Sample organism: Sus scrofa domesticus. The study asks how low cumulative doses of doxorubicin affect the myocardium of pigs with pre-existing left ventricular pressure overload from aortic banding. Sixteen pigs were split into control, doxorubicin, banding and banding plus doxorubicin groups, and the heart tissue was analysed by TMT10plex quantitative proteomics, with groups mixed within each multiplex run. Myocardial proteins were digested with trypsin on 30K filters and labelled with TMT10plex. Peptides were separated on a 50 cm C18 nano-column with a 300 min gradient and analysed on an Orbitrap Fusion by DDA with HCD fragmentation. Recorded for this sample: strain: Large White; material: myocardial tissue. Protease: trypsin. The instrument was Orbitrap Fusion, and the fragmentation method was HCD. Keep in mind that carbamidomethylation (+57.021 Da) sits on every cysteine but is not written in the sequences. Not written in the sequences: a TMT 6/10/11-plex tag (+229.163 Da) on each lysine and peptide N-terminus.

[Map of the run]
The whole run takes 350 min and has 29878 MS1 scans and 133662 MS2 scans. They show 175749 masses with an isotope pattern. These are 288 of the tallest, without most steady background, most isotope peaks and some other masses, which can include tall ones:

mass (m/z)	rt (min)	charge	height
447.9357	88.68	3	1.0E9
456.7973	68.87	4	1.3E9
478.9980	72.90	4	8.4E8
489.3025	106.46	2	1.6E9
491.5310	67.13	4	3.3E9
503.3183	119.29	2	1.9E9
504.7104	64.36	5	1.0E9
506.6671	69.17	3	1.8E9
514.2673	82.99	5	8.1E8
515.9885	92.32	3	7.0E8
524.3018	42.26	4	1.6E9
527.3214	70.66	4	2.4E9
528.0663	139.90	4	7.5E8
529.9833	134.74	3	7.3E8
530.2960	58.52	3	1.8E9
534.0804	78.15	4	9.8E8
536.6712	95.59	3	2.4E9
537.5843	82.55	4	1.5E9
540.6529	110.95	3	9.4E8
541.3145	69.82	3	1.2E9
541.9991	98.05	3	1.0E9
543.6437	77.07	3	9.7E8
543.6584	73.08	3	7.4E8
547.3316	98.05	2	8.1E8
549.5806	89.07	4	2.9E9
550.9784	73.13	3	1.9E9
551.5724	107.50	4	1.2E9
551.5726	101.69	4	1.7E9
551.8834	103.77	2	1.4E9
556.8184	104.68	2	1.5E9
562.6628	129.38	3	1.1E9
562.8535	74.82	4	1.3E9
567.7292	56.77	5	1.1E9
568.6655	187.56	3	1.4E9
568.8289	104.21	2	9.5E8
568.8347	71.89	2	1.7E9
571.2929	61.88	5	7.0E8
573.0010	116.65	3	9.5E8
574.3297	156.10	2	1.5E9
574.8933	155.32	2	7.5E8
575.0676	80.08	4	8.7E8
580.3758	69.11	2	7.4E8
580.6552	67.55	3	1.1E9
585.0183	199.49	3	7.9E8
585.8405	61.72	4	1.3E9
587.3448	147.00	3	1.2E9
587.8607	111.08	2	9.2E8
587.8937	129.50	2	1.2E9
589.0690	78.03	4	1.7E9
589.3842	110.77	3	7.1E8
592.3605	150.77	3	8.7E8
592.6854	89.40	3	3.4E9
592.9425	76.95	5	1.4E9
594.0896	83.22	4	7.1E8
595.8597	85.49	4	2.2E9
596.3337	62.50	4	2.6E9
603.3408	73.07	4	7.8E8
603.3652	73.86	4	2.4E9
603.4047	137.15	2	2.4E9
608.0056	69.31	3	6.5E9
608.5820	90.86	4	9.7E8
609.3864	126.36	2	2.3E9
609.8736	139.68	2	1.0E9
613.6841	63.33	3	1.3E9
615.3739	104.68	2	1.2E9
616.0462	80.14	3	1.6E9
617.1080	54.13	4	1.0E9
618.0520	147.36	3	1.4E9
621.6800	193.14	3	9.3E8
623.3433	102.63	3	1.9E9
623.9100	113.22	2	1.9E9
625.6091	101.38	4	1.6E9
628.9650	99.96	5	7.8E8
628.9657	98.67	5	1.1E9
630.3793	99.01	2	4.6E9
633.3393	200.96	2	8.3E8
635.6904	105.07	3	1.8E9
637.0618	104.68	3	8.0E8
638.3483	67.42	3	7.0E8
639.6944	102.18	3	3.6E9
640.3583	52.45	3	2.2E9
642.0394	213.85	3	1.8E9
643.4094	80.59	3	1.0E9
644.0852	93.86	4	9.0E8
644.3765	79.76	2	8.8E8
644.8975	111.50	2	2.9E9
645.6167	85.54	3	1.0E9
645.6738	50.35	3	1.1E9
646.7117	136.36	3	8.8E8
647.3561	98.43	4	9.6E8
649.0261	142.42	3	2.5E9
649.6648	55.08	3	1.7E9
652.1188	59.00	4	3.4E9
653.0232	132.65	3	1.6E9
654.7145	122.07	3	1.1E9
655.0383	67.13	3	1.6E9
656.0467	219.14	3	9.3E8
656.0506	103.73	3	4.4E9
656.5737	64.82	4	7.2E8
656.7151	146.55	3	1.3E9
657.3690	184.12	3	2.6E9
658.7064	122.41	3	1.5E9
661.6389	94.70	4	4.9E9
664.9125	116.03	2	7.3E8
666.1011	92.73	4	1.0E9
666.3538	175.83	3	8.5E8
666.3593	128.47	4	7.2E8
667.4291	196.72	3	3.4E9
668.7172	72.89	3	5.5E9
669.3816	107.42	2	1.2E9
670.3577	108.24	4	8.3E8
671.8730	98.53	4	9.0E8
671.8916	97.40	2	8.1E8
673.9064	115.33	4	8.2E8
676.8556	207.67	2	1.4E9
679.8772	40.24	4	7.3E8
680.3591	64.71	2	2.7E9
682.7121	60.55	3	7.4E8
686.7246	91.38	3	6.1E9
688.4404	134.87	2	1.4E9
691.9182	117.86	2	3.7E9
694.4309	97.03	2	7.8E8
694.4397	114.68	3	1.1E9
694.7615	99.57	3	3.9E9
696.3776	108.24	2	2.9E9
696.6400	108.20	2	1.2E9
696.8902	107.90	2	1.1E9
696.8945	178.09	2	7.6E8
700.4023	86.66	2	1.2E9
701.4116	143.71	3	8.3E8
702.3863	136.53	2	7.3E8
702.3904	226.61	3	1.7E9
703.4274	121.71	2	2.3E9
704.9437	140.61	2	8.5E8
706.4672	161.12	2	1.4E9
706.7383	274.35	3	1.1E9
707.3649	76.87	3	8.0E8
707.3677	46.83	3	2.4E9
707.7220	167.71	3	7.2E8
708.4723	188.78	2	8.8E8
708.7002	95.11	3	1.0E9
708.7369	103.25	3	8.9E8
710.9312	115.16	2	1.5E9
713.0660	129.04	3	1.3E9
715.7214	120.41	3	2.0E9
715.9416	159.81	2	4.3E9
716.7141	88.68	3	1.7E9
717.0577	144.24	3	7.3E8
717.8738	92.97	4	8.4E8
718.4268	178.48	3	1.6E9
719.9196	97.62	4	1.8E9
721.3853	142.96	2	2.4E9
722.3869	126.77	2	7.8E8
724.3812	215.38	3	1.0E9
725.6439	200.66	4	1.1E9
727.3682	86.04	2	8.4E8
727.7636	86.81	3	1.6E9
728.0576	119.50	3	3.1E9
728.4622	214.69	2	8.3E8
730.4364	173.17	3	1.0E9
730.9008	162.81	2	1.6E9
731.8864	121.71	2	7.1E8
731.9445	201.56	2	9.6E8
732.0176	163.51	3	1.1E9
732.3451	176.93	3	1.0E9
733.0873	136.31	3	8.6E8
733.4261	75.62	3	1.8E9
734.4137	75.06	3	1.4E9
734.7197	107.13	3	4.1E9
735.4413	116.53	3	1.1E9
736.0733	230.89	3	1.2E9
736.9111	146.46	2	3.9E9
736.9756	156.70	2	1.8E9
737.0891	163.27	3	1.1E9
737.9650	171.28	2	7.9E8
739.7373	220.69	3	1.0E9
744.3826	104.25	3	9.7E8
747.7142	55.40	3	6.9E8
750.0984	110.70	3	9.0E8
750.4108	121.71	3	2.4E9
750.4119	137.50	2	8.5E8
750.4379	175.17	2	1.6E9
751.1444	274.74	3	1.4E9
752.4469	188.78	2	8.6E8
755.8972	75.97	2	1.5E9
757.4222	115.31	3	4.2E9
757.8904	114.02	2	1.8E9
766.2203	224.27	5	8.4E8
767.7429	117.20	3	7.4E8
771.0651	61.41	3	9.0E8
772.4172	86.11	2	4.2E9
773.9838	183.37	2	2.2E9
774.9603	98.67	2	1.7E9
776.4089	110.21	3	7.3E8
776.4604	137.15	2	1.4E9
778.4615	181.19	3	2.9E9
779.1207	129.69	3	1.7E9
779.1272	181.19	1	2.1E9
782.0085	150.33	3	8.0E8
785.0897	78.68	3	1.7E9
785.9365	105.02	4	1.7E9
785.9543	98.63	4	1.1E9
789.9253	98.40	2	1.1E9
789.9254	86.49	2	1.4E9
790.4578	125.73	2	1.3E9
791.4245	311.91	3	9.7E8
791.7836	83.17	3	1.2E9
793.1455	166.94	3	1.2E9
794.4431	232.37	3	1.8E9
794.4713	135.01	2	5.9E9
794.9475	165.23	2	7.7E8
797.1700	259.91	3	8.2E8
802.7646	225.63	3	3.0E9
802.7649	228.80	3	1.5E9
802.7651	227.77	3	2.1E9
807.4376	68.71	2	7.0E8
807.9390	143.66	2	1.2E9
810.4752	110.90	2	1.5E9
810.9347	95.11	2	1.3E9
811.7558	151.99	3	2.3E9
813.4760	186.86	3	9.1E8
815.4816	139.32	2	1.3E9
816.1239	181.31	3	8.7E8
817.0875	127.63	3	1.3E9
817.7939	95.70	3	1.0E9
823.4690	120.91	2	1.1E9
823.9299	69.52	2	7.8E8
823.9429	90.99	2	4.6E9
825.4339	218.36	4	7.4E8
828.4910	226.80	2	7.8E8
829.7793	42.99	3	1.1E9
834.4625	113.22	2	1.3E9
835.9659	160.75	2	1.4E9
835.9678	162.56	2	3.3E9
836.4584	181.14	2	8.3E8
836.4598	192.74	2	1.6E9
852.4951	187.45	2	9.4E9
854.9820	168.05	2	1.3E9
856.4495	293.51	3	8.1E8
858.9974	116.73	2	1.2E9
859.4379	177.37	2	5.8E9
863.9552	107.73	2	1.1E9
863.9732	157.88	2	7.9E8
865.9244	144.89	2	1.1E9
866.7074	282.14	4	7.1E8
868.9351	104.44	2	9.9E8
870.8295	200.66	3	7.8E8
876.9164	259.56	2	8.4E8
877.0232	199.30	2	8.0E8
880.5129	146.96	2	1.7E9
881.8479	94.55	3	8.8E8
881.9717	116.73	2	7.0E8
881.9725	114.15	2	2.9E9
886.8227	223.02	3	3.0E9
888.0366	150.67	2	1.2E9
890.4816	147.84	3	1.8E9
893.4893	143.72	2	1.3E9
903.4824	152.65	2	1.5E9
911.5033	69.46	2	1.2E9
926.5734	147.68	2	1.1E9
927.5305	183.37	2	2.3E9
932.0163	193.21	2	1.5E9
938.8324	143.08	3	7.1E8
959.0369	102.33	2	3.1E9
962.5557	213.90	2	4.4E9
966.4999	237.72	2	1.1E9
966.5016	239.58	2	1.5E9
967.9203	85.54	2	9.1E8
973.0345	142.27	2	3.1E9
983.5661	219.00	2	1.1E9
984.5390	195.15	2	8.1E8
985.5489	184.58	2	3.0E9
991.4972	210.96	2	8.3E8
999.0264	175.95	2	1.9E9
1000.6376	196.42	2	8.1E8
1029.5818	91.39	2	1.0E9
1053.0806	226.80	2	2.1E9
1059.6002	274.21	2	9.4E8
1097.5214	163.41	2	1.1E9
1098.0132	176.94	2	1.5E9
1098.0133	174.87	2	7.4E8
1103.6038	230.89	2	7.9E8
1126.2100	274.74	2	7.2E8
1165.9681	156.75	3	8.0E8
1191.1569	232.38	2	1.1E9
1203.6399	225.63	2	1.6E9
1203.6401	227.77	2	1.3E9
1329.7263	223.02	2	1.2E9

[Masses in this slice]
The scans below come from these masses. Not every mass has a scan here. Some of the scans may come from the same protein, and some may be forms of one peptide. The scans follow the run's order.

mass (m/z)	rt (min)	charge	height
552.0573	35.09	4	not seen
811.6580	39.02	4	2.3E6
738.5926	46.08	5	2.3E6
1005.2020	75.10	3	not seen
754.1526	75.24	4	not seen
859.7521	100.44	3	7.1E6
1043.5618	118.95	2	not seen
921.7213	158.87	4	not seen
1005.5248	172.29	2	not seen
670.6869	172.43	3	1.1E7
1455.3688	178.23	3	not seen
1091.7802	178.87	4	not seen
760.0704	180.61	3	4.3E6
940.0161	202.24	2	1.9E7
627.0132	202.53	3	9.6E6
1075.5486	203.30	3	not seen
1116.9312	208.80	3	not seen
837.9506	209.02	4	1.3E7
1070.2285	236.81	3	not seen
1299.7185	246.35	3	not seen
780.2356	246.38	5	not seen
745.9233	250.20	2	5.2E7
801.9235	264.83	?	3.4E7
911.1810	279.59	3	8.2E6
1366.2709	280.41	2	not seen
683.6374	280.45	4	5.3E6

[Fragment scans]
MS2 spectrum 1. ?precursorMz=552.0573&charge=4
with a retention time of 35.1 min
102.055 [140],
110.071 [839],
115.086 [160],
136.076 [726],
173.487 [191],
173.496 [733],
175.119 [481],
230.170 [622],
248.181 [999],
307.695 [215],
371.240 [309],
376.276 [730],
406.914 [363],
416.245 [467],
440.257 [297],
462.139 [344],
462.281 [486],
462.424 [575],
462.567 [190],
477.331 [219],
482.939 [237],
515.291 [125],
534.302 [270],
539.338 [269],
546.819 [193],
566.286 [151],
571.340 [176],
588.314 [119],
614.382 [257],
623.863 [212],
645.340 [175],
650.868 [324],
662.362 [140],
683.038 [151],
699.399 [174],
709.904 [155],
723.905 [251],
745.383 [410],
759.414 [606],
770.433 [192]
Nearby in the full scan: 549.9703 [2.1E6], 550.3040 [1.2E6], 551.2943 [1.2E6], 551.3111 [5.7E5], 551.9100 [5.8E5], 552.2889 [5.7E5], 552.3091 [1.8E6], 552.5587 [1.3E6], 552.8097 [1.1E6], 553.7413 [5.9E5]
Plausible peptides: {"RLDERPIHAEPQYPVR": "90%"}
Protein: Cadherin-2 (CDH2, A0A4X1VGU7)
Fragment annotation:
102.06 → Imm-E
110.07 → Imm-H
136.08 → Imm-Y
175.12 → y1
230.17 → cleaved tag
307.70 → b3(2+)
371.24 → y3
416.25 → b8(3+)
482.94 → b10(3+)
515.29 → b11(3+)
534.30 → y4
546.82 → b7-17(2+)
614.38 → b3
623.86 → b8(2+)
645.34 → y5-17
650.87 → b9-17(2+)
662.36 → y5
723.91 → b10(2+)
759.41 → y6

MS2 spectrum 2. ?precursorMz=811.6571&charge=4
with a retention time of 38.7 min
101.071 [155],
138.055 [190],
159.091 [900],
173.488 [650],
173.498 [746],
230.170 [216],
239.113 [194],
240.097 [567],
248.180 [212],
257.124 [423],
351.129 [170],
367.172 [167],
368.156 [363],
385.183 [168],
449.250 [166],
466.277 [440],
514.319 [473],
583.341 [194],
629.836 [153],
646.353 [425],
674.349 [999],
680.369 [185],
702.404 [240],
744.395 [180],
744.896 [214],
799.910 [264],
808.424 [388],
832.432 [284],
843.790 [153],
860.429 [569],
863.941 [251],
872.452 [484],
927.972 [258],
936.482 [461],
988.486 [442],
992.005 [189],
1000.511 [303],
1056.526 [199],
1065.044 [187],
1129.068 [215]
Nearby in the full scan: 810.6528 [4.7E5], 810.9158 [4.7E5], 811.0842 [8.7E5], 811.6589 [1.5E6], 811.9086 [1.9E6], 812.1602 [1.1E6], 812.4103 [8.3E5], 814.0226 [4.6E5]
Plausible peptides: {"GLNCWQQQQQQQQQQQQPRPPPRQ": "90%"}
Protein: Tensin 1 (A0A8D1EGZ7)
Fragment annotation:
101.07 → Imm-Q
159.09 → Imm-W
230.17 → cleaved tag
257.12 → int. QQ
385.18 → int. QQQ
514.32 → b3
646.35 → a4
674.35 → b4
680.37 → y11(2+)
744.40 → y12(2+)
744.90 → y12(2+) iso1
799.91 → y13-17(2+)
808.42 → y13(2+)
832.43 → a5
860.43 → b5
863.94 → y14-17(2+)
872.45 → y14(2+)
927.97 → y15-17(2+)
936.48 → y15(2+)
988.49 → b6
992.01 → y16-17(2+)
1000.51 → y16(2+)

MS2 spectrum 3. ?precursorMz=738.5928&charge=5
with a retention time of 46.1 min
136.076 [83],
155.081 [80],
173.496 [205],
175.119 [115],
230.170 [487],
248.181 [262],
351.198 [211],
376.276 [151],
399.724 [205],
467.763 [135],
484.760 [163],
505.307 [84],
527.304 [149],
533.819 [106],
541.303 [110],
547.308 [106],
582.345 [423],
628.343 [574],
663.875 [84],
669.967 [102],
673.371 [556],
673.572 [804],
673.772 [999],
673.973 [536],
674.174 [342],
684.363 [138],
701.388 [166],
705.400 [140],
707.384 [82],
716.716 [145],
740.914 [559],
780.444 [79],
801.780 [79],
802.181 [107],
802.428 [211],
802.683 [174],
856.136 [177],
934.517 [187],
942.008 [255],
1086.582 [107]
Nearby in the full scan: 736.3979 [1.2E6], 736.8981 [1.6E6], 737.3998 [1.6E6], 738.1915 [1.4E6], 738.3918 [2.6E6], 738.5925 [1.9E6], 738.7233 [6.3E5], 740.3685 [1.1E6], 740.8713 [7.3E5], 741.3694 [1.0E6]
Plausible peptides: {"IGVVIAAYM(+15.99)HYSNISASADQALDRFAM(+15.99)KR": "35%"}
Protein: Tensin 1 (A0A8D1EGZ7), if the peptide is right
Fragment annotation:
136.08 → Imm-Y
175.12 → y1
230.17 → cleaved tag
527.30 → y6(2+)
740.91 → y10(2+)

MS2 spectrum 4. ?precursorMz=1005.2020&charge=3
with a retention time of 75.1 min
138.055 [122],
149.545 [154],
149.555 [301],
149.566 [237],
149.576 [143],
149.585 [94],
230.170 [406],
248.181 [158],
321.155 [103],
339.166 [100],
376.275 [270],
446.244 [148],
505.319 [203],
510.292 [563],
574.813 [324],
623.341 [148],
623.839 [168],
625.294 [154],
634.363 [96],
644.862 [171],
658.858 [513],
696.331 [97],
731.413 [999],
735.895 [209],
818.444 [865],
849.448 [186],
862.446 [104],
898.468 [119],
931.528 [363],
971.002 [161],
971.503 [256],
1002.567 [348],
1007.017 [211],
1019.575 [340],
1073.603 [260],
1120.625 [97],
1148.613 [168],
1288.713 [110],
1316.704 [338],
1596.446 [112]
Plausible peptides: {"TDKTDEPAPGPSSAQAALSPEEK": "99%"}
Protein: Tensin 1 (A0A8D1EGZ7)
Fragment annotation:
230.17 → cleaved tag
339.17 → int. PGPS
376.28 → y1
446.24 → b2
505.32 → y2
510.29 → b5(2+)
574.81 → b6(2+)
623.34 → b7(2+)
623.84 → b7(2+) iso1
634.36 → y3
658.86 → b8(2+)
731.41 → y4
735.90 → b10(2+)
818.44 → y5
849.45 → y15(2+)
862.45 → b13-18(2+)
931.53 → y6
971.00 → b15(2+)
971.50 → b15(2+) iso1
1002.57 → y7
1019.58 → b5
1073.60 → y8
1120.63 → a6
1148.61 → b6
1288.71 → a8
1316.70 → b8

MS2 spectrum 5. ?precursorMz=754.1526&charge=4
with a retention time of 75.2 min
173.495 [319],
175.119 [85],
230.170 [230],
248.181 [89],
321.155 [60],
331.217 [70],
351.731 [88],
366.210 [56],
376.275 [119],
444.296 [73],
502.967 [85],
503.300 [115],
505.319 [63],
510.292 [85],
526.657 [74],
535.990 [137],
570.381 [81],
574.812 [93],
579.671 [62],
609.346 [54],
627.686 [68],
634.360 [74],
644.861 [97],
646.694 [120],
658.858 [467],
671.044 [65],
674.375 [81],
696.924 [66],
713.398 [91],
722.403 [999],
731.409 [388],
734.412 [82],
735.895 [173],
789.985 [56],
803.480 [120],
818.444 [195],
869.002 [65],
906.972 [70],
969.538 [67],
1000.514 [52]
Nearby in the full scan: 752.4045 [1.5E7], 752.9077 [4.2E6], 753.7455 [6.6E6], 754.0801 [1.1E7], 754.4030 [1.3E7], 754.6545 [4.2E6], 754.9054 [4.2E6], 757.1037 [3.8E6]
The same neutral mass as scan 4, in a different charge state and at about the same time. The peaks in common include that scan's b6(2+), b8(2+), b10(2+), y1, y2, y3, y4 and y5.
Plausible peptides: {"TDKTDEPAPGPSSAQAALSPEEK": "99%"}
Protein: Tensin 1 (A0A8D1EGZ7)
Fragment annotation:
230.17 → cleaved tag
331.22 → b1
366.21 → y4(2+)
376.28 → y1
505.32 → y2
510.29 → b5(2+)
574.81 → b6(2+)
634.36 → y3
658.86 → b8(2+)
713.40 → y4-18
731.41 → y4
735.90 → b10(2+)
818.44 → y5
906.97 → b14(2+)

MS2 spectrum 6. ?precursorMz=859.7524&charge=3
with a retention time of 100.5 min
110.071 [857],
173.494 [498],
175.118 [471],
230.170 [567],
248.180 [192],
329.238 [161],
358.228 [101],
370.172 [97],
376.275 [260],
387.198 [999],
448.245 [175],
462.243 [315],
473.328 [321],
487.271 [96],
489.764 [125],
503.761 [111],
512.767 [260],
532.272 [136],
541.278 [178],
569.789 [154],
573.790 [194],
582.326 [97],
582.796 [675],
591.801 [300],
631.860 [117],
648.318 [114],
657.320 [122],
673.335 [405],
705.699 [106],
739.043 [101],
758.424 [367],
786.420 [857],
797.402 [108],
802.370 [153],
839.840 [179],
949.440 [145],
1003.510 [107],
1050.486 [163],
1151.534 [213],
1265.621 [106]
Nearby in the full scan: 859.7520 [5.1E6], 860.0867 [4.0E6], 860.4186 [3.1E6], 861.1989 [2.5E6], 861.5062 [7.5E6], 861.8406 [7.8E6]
Plausible peptides: {"QEEGLHTGTMLTTFTAQDPDR": "99%"}
Protein: Cadherin-2 (CDH2, A0A4X1VGU7)
Fragment annotation:
110.07 → Imm-H
175.12 → y1
230.17 → cleaved tag
358.23 → b1
370.17 → y3-17
387.20 → y3
462.24 → b6(2+)
487.27 → b2
503.76 → b7-18(2+)
512.77 → b7(2+)
532.27 → b8-18(2+)
541.28 → b8(2+)
582.80 → b9-18(2+)
591.80 → b9(2+)
648.32 → b10-18(2+)
657.32 → b10(2+)
673.34 → b4
758.42 → a5
786.42 → b5
802.37 → y7
949.44 → y8
1050.49 → y9
1151.53 → y10

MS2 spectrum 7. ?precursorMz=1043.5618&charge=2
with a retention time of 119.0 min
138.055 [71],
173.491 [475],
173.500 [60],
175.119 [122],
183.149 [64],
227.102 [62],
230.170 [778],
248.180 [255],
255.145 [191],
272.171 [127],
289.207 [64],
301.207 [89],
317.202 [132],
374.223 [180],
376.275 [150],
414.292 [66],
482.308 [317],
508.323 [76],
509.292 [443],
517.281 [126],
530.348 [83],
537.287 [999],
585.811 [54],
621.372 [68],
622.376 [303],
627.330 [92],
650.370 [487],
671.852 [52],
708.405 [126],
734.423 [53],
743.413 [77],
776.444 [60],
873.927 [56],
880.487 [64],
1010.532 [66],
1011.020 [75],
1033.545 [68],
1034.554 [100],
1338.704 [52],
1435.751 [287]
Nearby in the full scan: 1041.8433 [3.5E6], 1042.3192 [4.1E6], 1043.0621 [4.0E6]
Plausible peptides: {"SGYIPSGNSLATPEPIPR picked at isotope +1": "99%"}
Protein: Tensin 1 (A0A8D1EGZ7)
Fragment annotation:
175.12 → y1
227.10 → int. PE
230.17 → cleaved tag
255.15 → y2-17
272.17 → y2
289.21 → a1
317.20 → b1
374.22 → b2
482.31 → y4
509.29 → a3
537.29 → b3
622.38 → a4
650.37 → b4
708.41 → y6
880.49 → y8
1034.55 → precursor-17(2+)
1338.70 → y13
1435.75 → y14

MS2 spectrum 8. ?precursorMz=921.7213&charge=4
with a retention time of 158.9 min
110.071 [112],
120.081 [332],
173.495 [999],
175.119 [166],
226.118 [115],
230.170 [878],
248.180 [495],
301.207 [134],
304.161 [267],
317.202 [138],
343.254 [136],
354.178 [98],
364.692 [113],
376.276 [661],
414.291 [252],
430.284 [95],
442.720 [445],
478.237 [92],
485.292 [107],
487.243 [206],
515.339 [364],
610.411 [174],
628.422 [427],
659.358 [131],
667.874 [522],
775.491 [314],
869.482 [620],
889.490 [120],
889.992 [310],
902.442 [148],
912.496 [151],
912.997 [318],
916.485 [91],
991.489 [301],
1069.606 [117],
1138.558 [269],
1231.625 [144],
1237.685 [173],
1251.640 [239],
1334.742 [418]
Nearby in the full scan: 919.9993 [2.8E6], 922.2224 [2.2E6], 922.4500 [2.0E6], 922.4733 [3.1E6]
Plausible peptides: {"SPASSSSSAFLPTTQSSSGPQQPPASLPGLTTQPR": "90%"}
Protein: Tensin 1 (A0A8D1EGZ7)
Fragment annotation:
120.08 → Imm-F
175.12 → y1
230.17 → cleaved tag
317.20 → b1
354.18 → int. PQQ
485.29 → b3
659.36 → b5
667.87 → y13(2+)
869.48 → y8
902.44 → b8-18
916.49 → y18(2+)
991.49 → b9
1069.61 → y10
1138.56 → b10
1237.69 → y12
1251.64 → b11
1334.74 → y13

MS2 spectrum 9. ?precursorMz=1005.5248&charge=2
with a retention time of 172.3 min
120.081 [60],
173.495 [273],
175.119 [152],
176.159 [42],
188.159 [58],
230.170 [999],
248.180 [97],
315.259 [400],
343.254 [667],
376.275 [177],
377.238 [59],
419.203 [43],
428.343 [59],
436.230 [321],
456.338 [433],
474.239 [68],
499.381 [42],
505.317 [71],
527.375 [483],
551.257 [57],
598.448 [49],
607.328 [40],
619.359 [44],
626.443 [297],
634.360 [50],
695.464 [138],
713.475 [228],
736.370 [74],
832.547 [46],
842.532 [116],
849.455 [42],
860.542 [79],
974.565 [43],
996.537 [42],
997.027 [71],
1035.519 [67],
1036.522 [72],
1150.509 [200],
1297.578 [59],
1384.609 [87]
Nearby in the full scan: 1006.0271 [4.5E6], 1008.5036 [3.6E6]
Plausible peptides: {"IIAVSFPSTANEDNFR": "99%"}
Protein: Tensin 1 (A0A8D1EGZ7)
Fragment annotation:
120.08 → Imm-F
175.12 → y1
230.17 → cleaved tag
315.26 → a1
343.25 → b1
419.20 → y3-17
428.34 → a2
436.23 → y3
456.34 → b2
499.38 → a3
527.38 → b3
551.26 → y4
598.45 → a4
626.44 → b4
695.46 → b5-18
713.48 → b5
832.55 → a6
842.53 → b6-18
860.54 → b6
1150.51 → y10
1297.58 → y11
1384.61 → y12
Further peaks fit a co-eluting peptide: FTEELADLQVEEK (2+, m/z 1005.04): y1 376.28, y2 505.32, b3 607.33, y3 634.36, b4 736.37, b5 849.46, y6 974.57, b7 1035.52

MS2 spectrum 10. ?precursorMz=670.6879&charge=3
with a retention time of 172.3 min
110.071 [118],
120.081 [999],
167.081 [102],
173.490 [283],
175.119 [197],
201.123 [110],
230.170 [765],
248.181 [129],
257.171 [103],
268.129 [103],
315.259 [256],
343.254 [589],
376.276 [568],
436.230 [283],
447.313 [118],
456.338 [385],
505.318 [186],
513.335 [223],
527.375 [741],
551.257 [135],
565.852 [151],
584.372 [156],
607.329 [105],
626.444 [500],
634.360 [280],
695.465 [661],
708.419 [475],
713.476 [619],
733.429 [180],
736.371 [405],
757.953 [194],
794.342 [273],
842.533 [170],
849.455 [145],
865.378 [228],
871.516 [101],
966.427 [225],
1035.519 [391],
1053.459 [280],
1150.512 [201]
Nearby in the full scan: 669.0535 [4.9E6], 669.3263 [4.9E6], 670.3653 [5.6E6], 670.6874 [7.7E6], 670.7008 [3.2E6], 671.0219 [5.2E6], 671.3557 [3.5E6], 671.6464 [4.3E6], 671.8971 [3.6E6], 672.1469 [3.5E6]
The same neutral mass as scan 9, at another charge and at about the same time. The peaks in common include that scan's b2, b3, b4, b5, y1, y3, y4 and y10.
Plausible peptides: {"IIAVSFPSTANEDNFR": "99%"}
Protein: Tensin 1 (A0A8D1EGZ7)
Fragment annotation:
120.08 → Imm-F
175.12 → y1
230.17 → cleaved tag
315.26 → a1
343.25 → b1
436.23 → y3
456.34 → b2
527.38 → b3
551.26 → y4
626.44 → b4
695.47 → b5-18
713.48 → b5
794.34 → y6
842.53 → b6-18
865.38 → y7
966.43 → y8
1053.46 → y9
1150.51 → y10

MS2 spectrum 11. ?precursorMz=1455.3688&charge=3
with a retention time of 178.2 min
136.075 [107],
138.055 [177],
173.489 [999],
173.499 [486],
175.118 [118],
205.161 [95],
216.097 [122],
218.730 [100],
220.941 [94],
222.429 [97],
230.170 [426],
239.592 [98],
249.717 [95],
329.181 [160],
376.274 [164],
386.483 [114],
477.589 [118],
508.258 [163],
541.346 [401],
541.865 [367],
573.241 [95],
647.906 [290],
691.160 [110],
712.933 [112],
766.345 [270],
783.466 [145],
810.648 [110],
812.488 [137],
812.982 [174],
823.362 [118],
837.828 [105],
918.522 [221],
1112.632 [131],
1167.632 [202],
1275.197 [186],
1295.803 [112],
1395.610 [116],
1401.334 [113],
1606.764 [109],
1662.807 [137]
Plausible peptides: {"YDEEGGGEEDQDYDLSQLQQPDTVEPDAIKPVGIR": "90%"}
Protein: Cadherin-2 (CDH2, A0A4X1VGU7)
Fragment annotation:
136.08 → Imm-Y
175.12 → y1
230.17 → cleaved tag
329.18 → int. LSQ
508.26 → b2
541.35 → y5
541.87 → y8(2+)
647.91 → y10(2+)
766.35 → b4
812.49 → y13(2+)
812.98 → y13(2+) iso1
823.36 → b5
918.52 → y15(2+)

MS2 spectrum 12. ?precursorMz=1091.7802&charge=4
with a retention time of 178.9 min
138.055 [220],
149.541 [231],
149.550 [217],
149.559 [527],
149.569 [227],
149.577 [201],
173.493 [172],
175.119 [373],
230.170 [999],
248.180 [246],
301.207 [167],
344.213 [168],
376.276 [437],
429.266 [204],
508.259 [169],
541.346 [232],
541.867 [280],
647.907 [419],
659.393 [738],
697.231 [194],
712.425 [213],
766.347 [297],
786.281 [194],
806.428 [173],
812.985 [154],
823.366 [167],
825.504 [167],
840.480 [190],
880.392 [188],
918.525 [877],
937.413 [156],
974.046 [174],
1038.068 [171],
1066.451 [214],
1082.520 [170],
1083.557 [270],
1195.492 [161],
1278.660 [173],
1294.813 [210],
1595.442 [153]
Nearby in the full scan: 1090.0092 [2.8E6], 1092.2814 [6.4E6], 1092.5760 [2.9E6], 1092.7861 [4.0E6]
The same neutral mass as scan 11, in a different charge state. The peaks in common include scan 11's b2, b4, b5, y1, y5, y8(2+), y10(2+) and y15(2+).
Plausible peptides: {"YDEEGGGEEDQDYDLSQLQQPDTVEPDAIKPVGIR": "90%"}
Protein: Cadherin-2 (CDH2, A0A4X1VGU7)
Fragment annotation:
175.12 → y1
230.17 → cleaved tag
508.26 → b2
541.35 → y5
541.87 → y8(2+)
647.91 → y10(2+)
712.43 → y11(2+)
766.35 → b4
823.37 → b5
880.39 → b6
918.53 → y15(2+)
937.41 → b7
974.05 → y16-17(2+)
1038.07 → y17-17(2+)
1066.45 → b8
1195.49 → b9
1294.81 → y10

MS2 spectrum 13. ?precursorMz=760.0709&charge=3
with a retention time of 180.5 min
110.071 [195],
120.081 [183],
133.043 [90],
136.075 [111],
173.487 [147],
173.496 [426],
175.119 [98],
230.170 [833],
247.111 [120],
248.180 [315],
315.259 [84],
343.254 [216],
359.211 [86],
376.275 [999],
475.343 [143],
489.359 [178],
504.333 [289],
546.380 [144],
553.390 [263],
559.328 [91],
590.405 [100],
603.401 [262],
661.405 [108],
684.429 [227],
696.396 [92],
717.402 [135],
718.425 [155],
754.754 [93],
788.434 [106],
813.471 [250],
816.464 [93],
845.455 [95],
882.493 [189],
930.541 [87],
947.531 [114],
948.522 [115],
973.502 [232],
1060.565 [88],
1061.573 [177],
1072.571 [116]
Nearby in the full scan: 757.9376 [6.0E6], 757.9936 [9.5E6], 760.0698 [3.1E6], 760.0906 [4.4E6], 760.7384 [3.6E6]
Plausible peptides: {"LPLMECVQMTQDVQK": "99%"}
Protein: ATP-dependent 6-phosphofructokinase (A0A480T819)
Fragment annotation:
133.04 → Imm-C(cam)
230.17 → cleaved tag
315.26 → a1
343.25 → b1
376.28 → y1
504.33 → y2
553.39 → b3
603.40 → y3
684.43 → b4
718.43 → y4
813.47 → b5
947.53 → y6
973.50 → b6
1060.57 → y7-18
1072.57 → b7

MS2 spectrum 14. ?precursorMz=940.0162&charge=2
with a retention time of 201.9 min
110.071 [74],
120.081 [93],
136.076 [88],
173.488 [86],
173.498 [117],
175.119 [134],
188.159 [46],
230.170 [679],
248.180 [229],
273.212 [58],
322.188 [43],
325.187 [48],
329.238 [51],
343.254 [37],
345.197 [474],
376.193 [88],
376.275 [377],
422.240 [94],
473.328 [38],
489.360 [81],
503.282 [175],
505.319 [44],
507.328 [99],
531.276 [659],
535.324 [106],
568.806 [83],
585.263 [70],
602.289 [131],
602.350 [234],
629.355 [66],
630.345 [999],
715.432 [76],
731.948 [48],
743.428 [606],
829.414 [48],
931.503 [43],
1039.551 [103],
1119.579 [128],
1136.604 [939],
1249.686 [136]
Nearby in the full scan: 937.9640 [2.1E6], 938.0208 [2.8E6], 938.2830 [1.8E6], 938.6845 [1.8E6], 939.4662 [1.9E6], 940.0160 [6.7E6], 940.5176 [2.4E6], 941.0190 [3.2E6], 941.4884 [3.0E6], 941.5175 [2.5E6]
Plausible peptides: {"DWVIPPINLPENSR": "99%"}
Protein: Cadherin-2 (CDH2, A0A4X1VGU7)
Fragment annotation:
175.12 → y1
230.17 → cleaved tag
325.19 → int. PIN
345.20 → b1
376.19 → y3
422.24 → int. PPIN
503.28 → a2
531.28 → b2
535.32 → int. PPINL
568.81 → y10(2+)
585.26 → y5-17
602.29 → y5
602.35 → a3
630.35 → b3
715.43 → a4
743.43 → b4
829.41 → y7
931.50 → precursor-17(2+)
1039.55 → y9
1119.58 → y10-17
1136.60 → y10
1249.69 → y11

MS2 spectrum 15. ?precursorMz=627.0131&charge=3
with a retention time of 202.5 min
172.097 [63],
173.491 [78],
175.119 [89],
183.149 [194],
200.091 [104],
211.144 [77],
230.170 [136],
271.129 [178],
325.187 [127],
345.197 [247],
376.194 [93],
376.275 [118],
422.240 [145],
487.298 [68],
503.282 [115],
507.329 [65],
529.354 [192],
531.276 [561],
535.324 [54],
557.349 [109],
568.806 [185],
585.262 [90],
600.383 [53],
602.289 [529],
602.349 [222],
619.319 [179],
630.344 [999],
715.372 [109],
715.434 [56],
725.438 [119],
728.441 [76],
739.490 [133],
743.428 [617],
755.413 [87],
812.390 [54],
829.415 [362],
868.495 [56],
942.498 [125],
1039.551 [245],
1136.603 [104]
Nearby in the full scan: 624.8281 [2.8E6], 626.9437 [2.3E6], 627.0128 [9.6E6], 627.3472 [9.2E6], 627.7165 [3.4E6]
Same neutral mass as scan 14, in a different charge state. Shared peaks include that scan's b4, y1, y3, y5, y7, y9, y10 and y10(2+).
Plausible peptides: {"DWVIPPINLPENSR": "99%"}
Protein: Cadherin-2 (CDH2, A0A4X1VGU7)
Fragment annotation:
175.12 → y1
183.15 → int. IP-28
211.14 → int. IP
230.17 → cleaved tag
325.19 → int. PIN
345.20 → b1
376.19 → y3
422.24 → int. PPIN
503.28 → a2
531.28 → b2
535.32 → int. PPINL
568.81 → y10(2+)
585.26 → y5-17
602.29 → y5
602.35 → a3
630.34 → b3
715.37 → y6
715.43 → a4
743.43 → b4
812.39 → y7-17
829.42 → y7
942.50 → y8
1039.55 → y9
1136.60 → y10

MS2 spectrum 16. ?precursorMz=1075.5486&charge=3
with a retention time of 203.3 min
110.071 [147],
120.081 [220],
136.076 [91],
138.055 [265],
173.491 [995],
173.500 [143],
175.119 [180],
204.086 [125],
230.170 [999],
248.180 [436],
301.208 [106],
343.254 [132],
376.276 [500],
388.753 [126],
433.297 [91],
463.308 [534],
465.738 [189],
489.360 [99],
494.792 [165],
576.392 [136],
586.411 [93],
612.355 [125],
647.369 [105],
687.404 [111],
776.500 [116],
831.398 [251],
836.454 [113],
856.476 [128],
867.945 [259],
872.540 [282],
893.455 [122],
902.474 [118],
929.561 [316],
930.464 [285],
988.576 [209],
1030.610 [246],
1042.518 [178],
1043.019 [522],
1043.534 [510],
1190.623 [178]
Plausible peptides: {"QGAACNVLFLNSVDM(+15.99)ESLTGPQAISK": "90%"}
Protein: Tensin 1 (A0A8D1EGZ7)
Fragment annotation:
120.08 → Imm-F
230.17 → cleaved tag
376.28 → y1
463.31 → y2
576.39 → y3
831.40 → b6
872.54 → y6
902.47 → a7
929.56 → y7
930.46 → b7
1030.61 → y8
1190.62 → b9

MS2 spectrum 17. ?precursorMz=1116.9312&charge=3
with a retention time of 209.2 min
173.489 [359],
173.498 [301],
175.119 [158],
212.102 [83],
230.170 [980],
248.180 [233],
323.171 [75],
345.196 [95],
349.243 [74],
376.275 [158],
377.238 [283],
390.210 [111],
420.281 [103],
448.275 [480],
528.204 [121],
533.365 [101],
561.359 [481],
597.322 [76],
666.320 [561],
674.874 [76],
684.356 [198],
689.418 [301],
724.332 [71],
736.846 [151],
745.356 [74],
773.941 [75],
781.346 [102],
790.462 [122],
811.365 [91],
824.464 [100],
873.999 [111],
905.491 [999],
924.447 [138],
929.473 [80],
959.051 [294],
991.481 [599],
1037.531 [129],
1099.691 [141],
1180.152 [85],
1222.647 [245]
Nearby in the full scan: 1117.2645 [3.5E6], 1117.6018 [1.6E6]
Plausible peptides: {"FAIQTDPNSNDGLVTVVKPIDFETNR": "99%"}
Protein: Cadherin-2 (CDH2, A0A4X1VGU7)
Fragment annotation:
175.12 → y1
212.10 → int. PN
230.17 → cleaved tag
349.24 → a1
377.24 → b1
390.21 → y3
420.28 → a2
448.28 → b2
528.20 → int. PNSND
533.37 → a3
561.36 → b3
666.32 → y5
674.87 → y9(2+)
689.42 → b4
773.94 → y11(2+)
781.35 → y6
790.46 → b5
824.46 → y12(2+)
874.00 → y13(2+)
905.49 → b6
959.05 → y15(2+)
991.48 → y8
1222.65 → y20(2+)

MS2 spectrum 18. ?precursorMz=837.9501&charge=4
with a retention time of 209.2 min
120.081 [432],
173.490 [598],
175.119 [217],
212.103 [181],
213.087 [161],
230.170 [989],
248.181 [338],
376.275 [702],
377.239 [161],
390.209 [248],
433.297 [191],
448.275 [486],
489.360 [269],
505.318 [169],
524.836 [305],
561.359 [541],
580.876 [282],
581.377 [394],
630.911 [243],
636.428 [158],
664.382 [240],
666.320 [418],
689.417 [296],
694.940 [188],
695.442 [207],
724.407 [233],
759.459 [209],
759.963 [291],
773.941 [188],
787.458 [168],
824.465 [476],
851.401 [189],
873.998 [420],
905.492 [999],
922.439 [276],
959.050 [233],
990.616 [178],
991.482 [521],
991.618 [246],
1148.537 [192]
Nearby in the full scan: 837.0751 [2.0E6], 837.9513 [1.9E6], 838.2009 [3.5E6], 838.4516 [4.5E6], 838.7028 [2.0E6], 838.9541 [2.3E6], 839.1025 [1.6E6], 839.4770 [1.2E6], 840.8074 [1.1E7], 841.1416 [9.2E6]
Same neutral mass as scan 17, at another charge and at about the same time. The peaks in common include scan 17's y1, y3, y5, y8, y11(2+), y12(2+), y13(2+) and y15(2+).
Plausible peptides: {"FAIQTDPNSNDGLVTVVKPIDFETNR": "99%"}
Protein: Cadherin-2 (CDH2, A0A4X1VGU7)
Fragment annotation:
120.08 → Imm-F
175.12 → y1
212.10 → int. PN
213.09 → int. DP
230.17 → cleaved tag
377.24 → b1
390.21 → y3
448.28 → b2
561.36 → b3
666.32 → y5
689.42 → b4
724.41 → y10(2+)
773.94 → y11(2+)
824.47 → y12(2+)
874.00 → y13(2+)
905.49 → b6
959.05 → y15(2+)
991.48 → y8

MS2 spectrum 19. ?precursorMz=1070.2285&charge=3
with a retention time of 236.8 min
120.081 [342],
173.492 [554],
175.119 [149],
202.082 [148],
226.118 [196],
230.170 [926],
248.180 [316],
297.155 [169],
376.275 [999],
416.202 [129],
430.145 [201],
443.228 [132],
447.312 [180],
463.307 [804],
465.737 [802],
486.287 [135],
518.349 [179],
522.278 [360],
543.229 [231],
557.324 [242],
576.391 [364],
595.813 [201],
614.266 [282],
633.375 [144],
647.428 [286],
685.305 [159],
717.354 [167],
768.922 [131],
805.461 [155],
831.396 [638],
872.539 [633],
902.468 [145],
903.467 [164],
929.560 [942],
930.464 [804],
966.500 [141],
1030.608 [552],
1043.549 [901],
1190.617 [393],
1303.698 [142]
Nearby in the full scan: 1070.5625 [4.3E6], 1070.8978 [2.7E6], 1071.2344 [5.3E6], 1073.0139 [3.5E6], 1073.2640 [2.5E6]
Compared with scan 16, this peptide measures about 15.96 Da lighter. Shared peaks include that scan's b7, b9, y1, y2, y3, y6, y7 and y8.
Plausible peptides: {"QGAACNVLFLNSVDMESLTGPQAISK": "99%"}
Protein: Tensin 1 (A0A8D1EGZ7)
Fragment annotation:
120.08 → Imm-F
202.08 → int. NS
226.12 → int. PQ
230.17 → cleaved tag
297.16 → int. PQA
376.28 → y1
463.31 → y2
486.29 → b3
557.32 → b4
576.39 → y3
647.43 → y4
717.35 → b5
831.40 → b6
872.54 → y6
902.47 → a7
903.47 → a7 iso1
929.56 → y7
930.46 → b7
1030.61 → y8
1043.55 → b8
1190.62 → b9
1303.70 → b10

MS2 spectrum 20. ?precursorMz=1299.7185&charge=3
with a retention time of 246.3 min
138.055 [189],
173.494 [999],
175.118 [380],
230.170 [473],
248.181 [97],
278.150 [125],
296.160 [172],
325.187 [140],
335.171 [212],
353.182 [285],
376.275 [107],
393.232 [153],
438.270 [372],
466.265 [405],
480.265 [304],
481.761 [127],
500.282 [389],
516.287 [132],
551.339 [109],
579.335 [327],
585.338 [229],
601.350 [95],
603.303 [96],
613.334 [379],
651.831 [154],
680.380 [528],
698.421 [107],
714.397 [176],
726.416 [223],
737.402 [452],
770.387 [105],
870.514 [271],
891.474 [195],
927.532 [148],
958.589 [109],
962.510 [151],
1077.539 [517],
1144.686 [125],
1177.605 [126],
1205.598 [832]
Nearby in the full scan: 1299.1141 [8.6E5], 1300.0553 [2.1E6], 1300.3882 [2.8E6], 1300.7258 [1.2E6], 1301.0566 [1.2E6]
Plausible peptides: {"YSVTGPGADQPPTGIFIINPISGQLSVTKPLDR": "90%"}
Protein: Cadherin-2 (CDH2, A0A4X1VGU7)
Fragment annotation:
175.12 → y1
230.17 → cleaved tag
278.15 → int. PPT-18
296.16 → int. PPT
325.19 → int. INP
353.18 → int. PPTG
393.23 → b1
438.27 → int. IINP
466.27 → int. PPTGI
480.27 → b2
500.28 → y4
551.34 → a3
579.34 → b3
613.33 → int. PPTGIF
680.38 → b4
737.40 → b5
870.51 → y14(2+)
891.47 → b7
927.53 → y15(2+)
958.59 → y6
962.51 → b8
1077.54 → b9
1144.69 → y8
1177.61 → a10
1205.60 → b10

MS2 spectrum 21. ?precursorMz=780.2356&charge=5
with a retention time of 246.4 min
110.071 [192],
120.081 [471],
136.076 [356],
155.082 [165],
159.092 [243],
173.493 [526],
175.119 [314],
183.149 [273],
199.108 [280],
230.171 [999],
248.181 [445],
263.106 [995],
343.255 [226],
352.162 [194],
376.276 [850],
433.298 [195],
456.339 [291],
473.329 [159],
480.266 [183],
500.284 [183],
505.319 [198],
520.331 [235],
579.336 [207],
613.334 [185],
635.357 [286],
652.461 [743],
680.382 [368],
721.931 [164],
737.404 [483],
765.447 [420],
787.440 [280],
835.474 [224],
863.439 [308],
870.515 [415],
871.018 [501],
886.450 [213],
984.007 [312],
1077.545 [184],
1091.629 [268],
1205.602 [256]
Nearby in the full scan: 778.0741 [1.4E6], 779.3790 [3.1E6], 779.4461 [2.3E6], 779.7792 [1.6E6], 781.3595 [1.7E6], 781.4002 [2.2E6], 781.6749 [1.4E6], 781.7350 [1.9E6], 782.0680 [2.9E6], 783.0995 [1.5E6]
Same neutral mass as scan 20, at another charge and at about the same time. Shared peaks include that scan's b3, b4, b5, b9, b10, y1, y4 and y14(2+).
Plausible peptides: {"YSVTGPGADQPPTGIFIINPISGQLSVTKPLDR": "90%"}
Protein: Cadherin-2 (CDH2, A0A4X1VGU7)
Fragment annotation:
120.08 → Imm-F
136.08 → Imm-Y
175.12 → y1
230.17 → cleaved tag
480.27 → b2
500.28 → y4
520.33 → y7-18(2+)
579.34 → b3
613.33 → int. PPTGIF
680.38 → b4
721.93 → y11(2+)
737.40 → b5
765.45 → y12(2+)
870.52 → y14(2+)
871.02 → y14(2+) iso1
1077.55 → b9
1205.60 → b10

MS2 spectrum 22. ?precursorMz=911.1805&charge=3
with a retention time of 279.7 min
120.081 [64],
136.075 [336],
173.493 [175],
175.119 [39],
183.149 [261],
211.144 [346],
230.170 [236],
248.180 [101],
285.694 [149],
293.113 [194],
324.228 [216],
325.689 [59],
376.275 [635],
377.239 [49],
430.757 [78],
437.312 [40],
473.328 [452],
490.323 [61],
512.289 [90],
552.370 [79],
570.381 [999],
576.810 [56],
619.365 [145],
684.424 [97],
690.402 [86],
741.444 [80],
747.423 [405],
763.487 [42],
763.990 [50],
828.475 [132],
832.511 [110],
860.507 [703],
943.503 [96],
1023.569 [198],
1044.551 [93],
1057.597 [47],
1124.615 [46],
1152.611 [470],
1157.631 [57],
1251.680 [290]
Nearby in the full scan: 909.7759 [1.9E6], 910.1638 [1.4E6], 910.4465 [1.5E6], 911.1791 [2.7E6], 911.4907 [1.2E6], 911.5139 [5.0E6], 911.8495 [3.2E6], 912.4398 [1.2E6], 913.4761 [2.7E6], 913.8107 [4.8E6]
Plausible peptides: {"FLEAGIYEVPIIITDSGNPPK": "99%"}
Protein: Cadherin-2 (CDH2, A0A4X1VGU7)
Fragment annotation:
120.08 → Imm-F
136.08 → Imm-Y
183.15 → int. PI-28
211.14 → int. PI
230.17 → cleaved tag
285.69 → y3(2+)
293.11 → int. YE
324.23 → int. PII
376.28 → y1
377.24 → b1
437.31 → int. PIII
473.33 → y2
490.32 → b2
552.37 → y3-18
570.38 → y3
619.37 → b3
684.42 → y4
690.40 → b4
741.44 → y5
747.42 → b5
828.48 → y6
832.51 → a6
860.51 → b6
943.50 → y7
1023.57 → b7
1044.55 → y8
1124.62 → a8
1152.61 → b8
1157.63 → y9
1251.68 → b9

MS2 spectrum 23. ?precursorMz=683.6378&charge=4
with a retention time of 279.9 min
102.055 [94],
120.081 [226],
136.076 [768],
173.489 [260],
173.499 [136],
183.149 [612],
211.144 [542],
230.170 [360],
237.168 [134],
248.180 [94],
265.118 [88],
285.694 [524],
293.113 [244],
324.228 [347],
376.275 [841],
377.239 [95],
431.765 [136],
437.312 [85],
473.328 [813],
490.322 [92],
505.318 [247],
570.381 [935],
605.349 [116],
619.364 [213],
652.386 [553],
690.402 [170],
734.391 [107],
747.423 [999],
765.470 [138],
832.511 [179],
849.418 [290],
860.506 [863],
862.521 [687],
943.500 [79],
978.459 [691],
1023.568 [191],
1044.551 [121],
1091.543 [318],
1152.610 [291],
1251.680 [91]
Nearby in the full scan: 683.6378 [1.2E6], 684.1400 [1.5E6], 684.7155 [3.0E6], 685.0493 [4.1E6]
The same neutral mass as scan 22, at another charge and at about the same time. Shared peaks include scan 22's b8, b9, y1, y2, y3, y3(2+), y7 and y8.
Plausible peptides: {"FLEAGIYEVPIIITDSGNPPK": "99%"}
Protein: Cadherin-2 (CDH2, A0A4X1VGU7)
Fragment annotation:
102.06 → Imm-E
120.08 → Imm-F
136.08 → Imm-Y
183.15 → int. PI-28
211.14 → int. PI
230.17 → cleaved tag
237.17 → y2(2+)
265.12 → int. YE-28
285.69 → y3(2+)
293.11 → int. YE
324.23 → int. PII
376.28 → y1
377.24 → b1
437.31 → int. PIII
473.33 → y2
490.32 → b2
570.38 → y3
619.36 → b3
690.40 → b4
747.42 → b5
832.51 → a6
860.51 → b6
943.50 → y7
1023.57 → b7
1044.55 → y8
1152.61 → b8
1251.68 → b9

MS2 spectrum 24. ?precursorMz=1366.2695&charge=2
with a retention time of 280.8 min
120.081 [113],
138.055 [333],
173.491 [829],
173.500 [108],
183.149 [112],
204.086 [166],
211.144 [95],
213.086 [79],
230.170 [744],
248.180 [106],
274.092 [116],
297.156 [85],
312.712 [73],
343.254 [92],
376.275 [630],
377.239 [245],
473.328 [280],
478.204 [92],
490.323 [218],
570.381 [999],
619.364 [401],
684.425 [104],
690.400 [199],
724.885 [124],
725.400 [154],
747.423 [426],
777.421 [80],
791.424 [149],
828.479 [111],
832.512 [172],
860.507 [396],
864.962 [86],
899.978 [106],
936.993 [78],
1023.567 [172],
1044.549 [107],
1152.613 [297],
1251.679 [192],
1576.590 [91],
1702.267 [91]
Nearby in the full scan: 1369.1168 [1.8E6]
The same neutral mass as scan 23, at another charge. The peaks in common include scan 23's b6, b7, b8, b9, y1, y2, y3 and y8.
Plausible peptides: {"FLEAGIYEVPIIITDSGNPPK": "99%"}
Protein: Cadherin-2 (CDH2, A0A4X1VGU7)
Fragment annotation:
120.08 → Imm-F
183.15 → int. PI-28
211.14 → int. PI
230.17 → cleaved tag
376.28 → y1
377.24 → b1
473.33 → y2
490.32 → b2
570.38 → y3
619.36 → b3
684.43 → y4
690.40 → b4
747.42 → b5
828.48 → y6
832.51 → a6
860.51 → b6
1023.57 → b7
1044.55 → y8
1152.61 → b8
1251.68 → b9

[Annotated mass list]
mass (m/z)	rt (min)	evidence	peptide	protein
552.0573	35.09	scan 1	RLDERPIHAEPQYPVR	CDH2
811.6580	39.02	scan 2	GLNCWQQQQQQQQQQQQPRPPPRQ	Tensin 1 (A0A8D1EGZ7)
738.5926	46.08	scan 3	IGVVIAAYM(+15.99)HYSNISASADQALDRFAM(+15.99)KR (only a guess)	Tensin 1 (A0A8D1EGZ7), if the peptide is right
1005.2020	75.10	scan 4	TDKTDEPAPGPSSAQAALSPEEK	Tensin 1 (A0A8D1EGZ7)
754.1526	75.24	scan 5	TDKTDEPAPGPSSAQAALSPEEK	Tensin 1 (A0A8D1EGZ7)
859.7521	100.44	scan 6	QEEGLHTGTMLTTFTAQDPDR	CDH2
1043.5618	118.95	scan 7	SGYIPSGNSLATPEPIPR picked at isotope +1	Tensin 1 (A0A8D1EGZ7)
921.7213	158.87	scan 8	SPASSSSSAFLPTTQSSSGPQQPPASLPGLTTQPR	Tensin 1 (A0A8D1EGZ7)
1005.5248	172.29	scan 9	IIAVSFPSTANEDNFR	Tensin 1 (A0A8D1EGZ7)
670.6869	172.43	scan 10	IIAVSFPSTANEDNFR	Tensin 1 (A0A8D1EGZ7)
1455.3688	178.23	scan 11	YDEEGGGEEDQDYDLSQLQQPDTVEPDAIKPVGIR	CDH2
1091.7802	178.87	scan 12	YDEEGGGEEDQDYDLSQLQQPDTVEPDAIKPVGIR	CDH2
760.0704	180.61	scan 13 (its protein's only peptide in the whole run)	LPLMECVQMTQDVQK	ATP-dependent 6-phosphofructokinase (A0A480T819) (rests on one peptide)
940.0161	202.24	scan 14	DWVIPPINLPENSR	CDH2
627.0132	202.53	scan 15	DWVIPPINLPENSR	CDH2
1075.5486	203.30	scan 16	QGAACNVLFLNSVDM(+15.99)ESLTGPQAISK	Tensin 1 (A0A8D1EGZ7)
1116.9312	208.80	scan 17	FAIQTDPNSNDGLVTVVKPIDFETNR	CDH2
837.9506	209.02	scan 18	FAIQTDPNSNDGLVTVVKPIDFETNR	CDH2
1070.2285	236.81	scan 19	QGAACNVLFLNSVDMESLTGPQAISK	Tensin 1 (A0A8D1EGZ7)
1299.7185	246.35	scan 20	YSVTGPGADQPPTGIFIINPISGQLSVTKPLDR	CDH2
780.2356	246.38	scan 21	YSVTGPGADQPPTGIFIINPISGQLSVTKPLDR	CDH2
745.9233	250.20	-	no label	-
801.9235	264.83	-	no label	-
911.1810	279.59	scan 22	FLEAGIYEVPIIITDSGNPPK	CDH2
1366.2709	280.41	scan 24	FLEAGIYEVPIIITDSGNPPK	CDH2
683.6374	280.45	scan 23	FLEAGIYEVPIIITDSGNPPK	CDH2

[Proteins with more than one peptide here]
- Scans 1, 6, 11, 12, 14, 15, 17, 18, 20, 21, 22, 23 and 24: 7 peptides of Cadherin-2 (CDH2, A0A4X1VGU7). These scans cover residues 164-177, 199-231, 435-460, 510-530, 674-694 and 777-827 of its 910 residues.
- Scans 2, 4, 5, 7, 8, 9, 10, 16 and 19: 6 peptides of Tensin 1 (A0A8D1EGZ7). These scans cover residues 254-269, 647-669, 878-901, 1000-1017, 1049-1083 and 1854-1879 of its 1994 residues. Scan 3 may belong here too.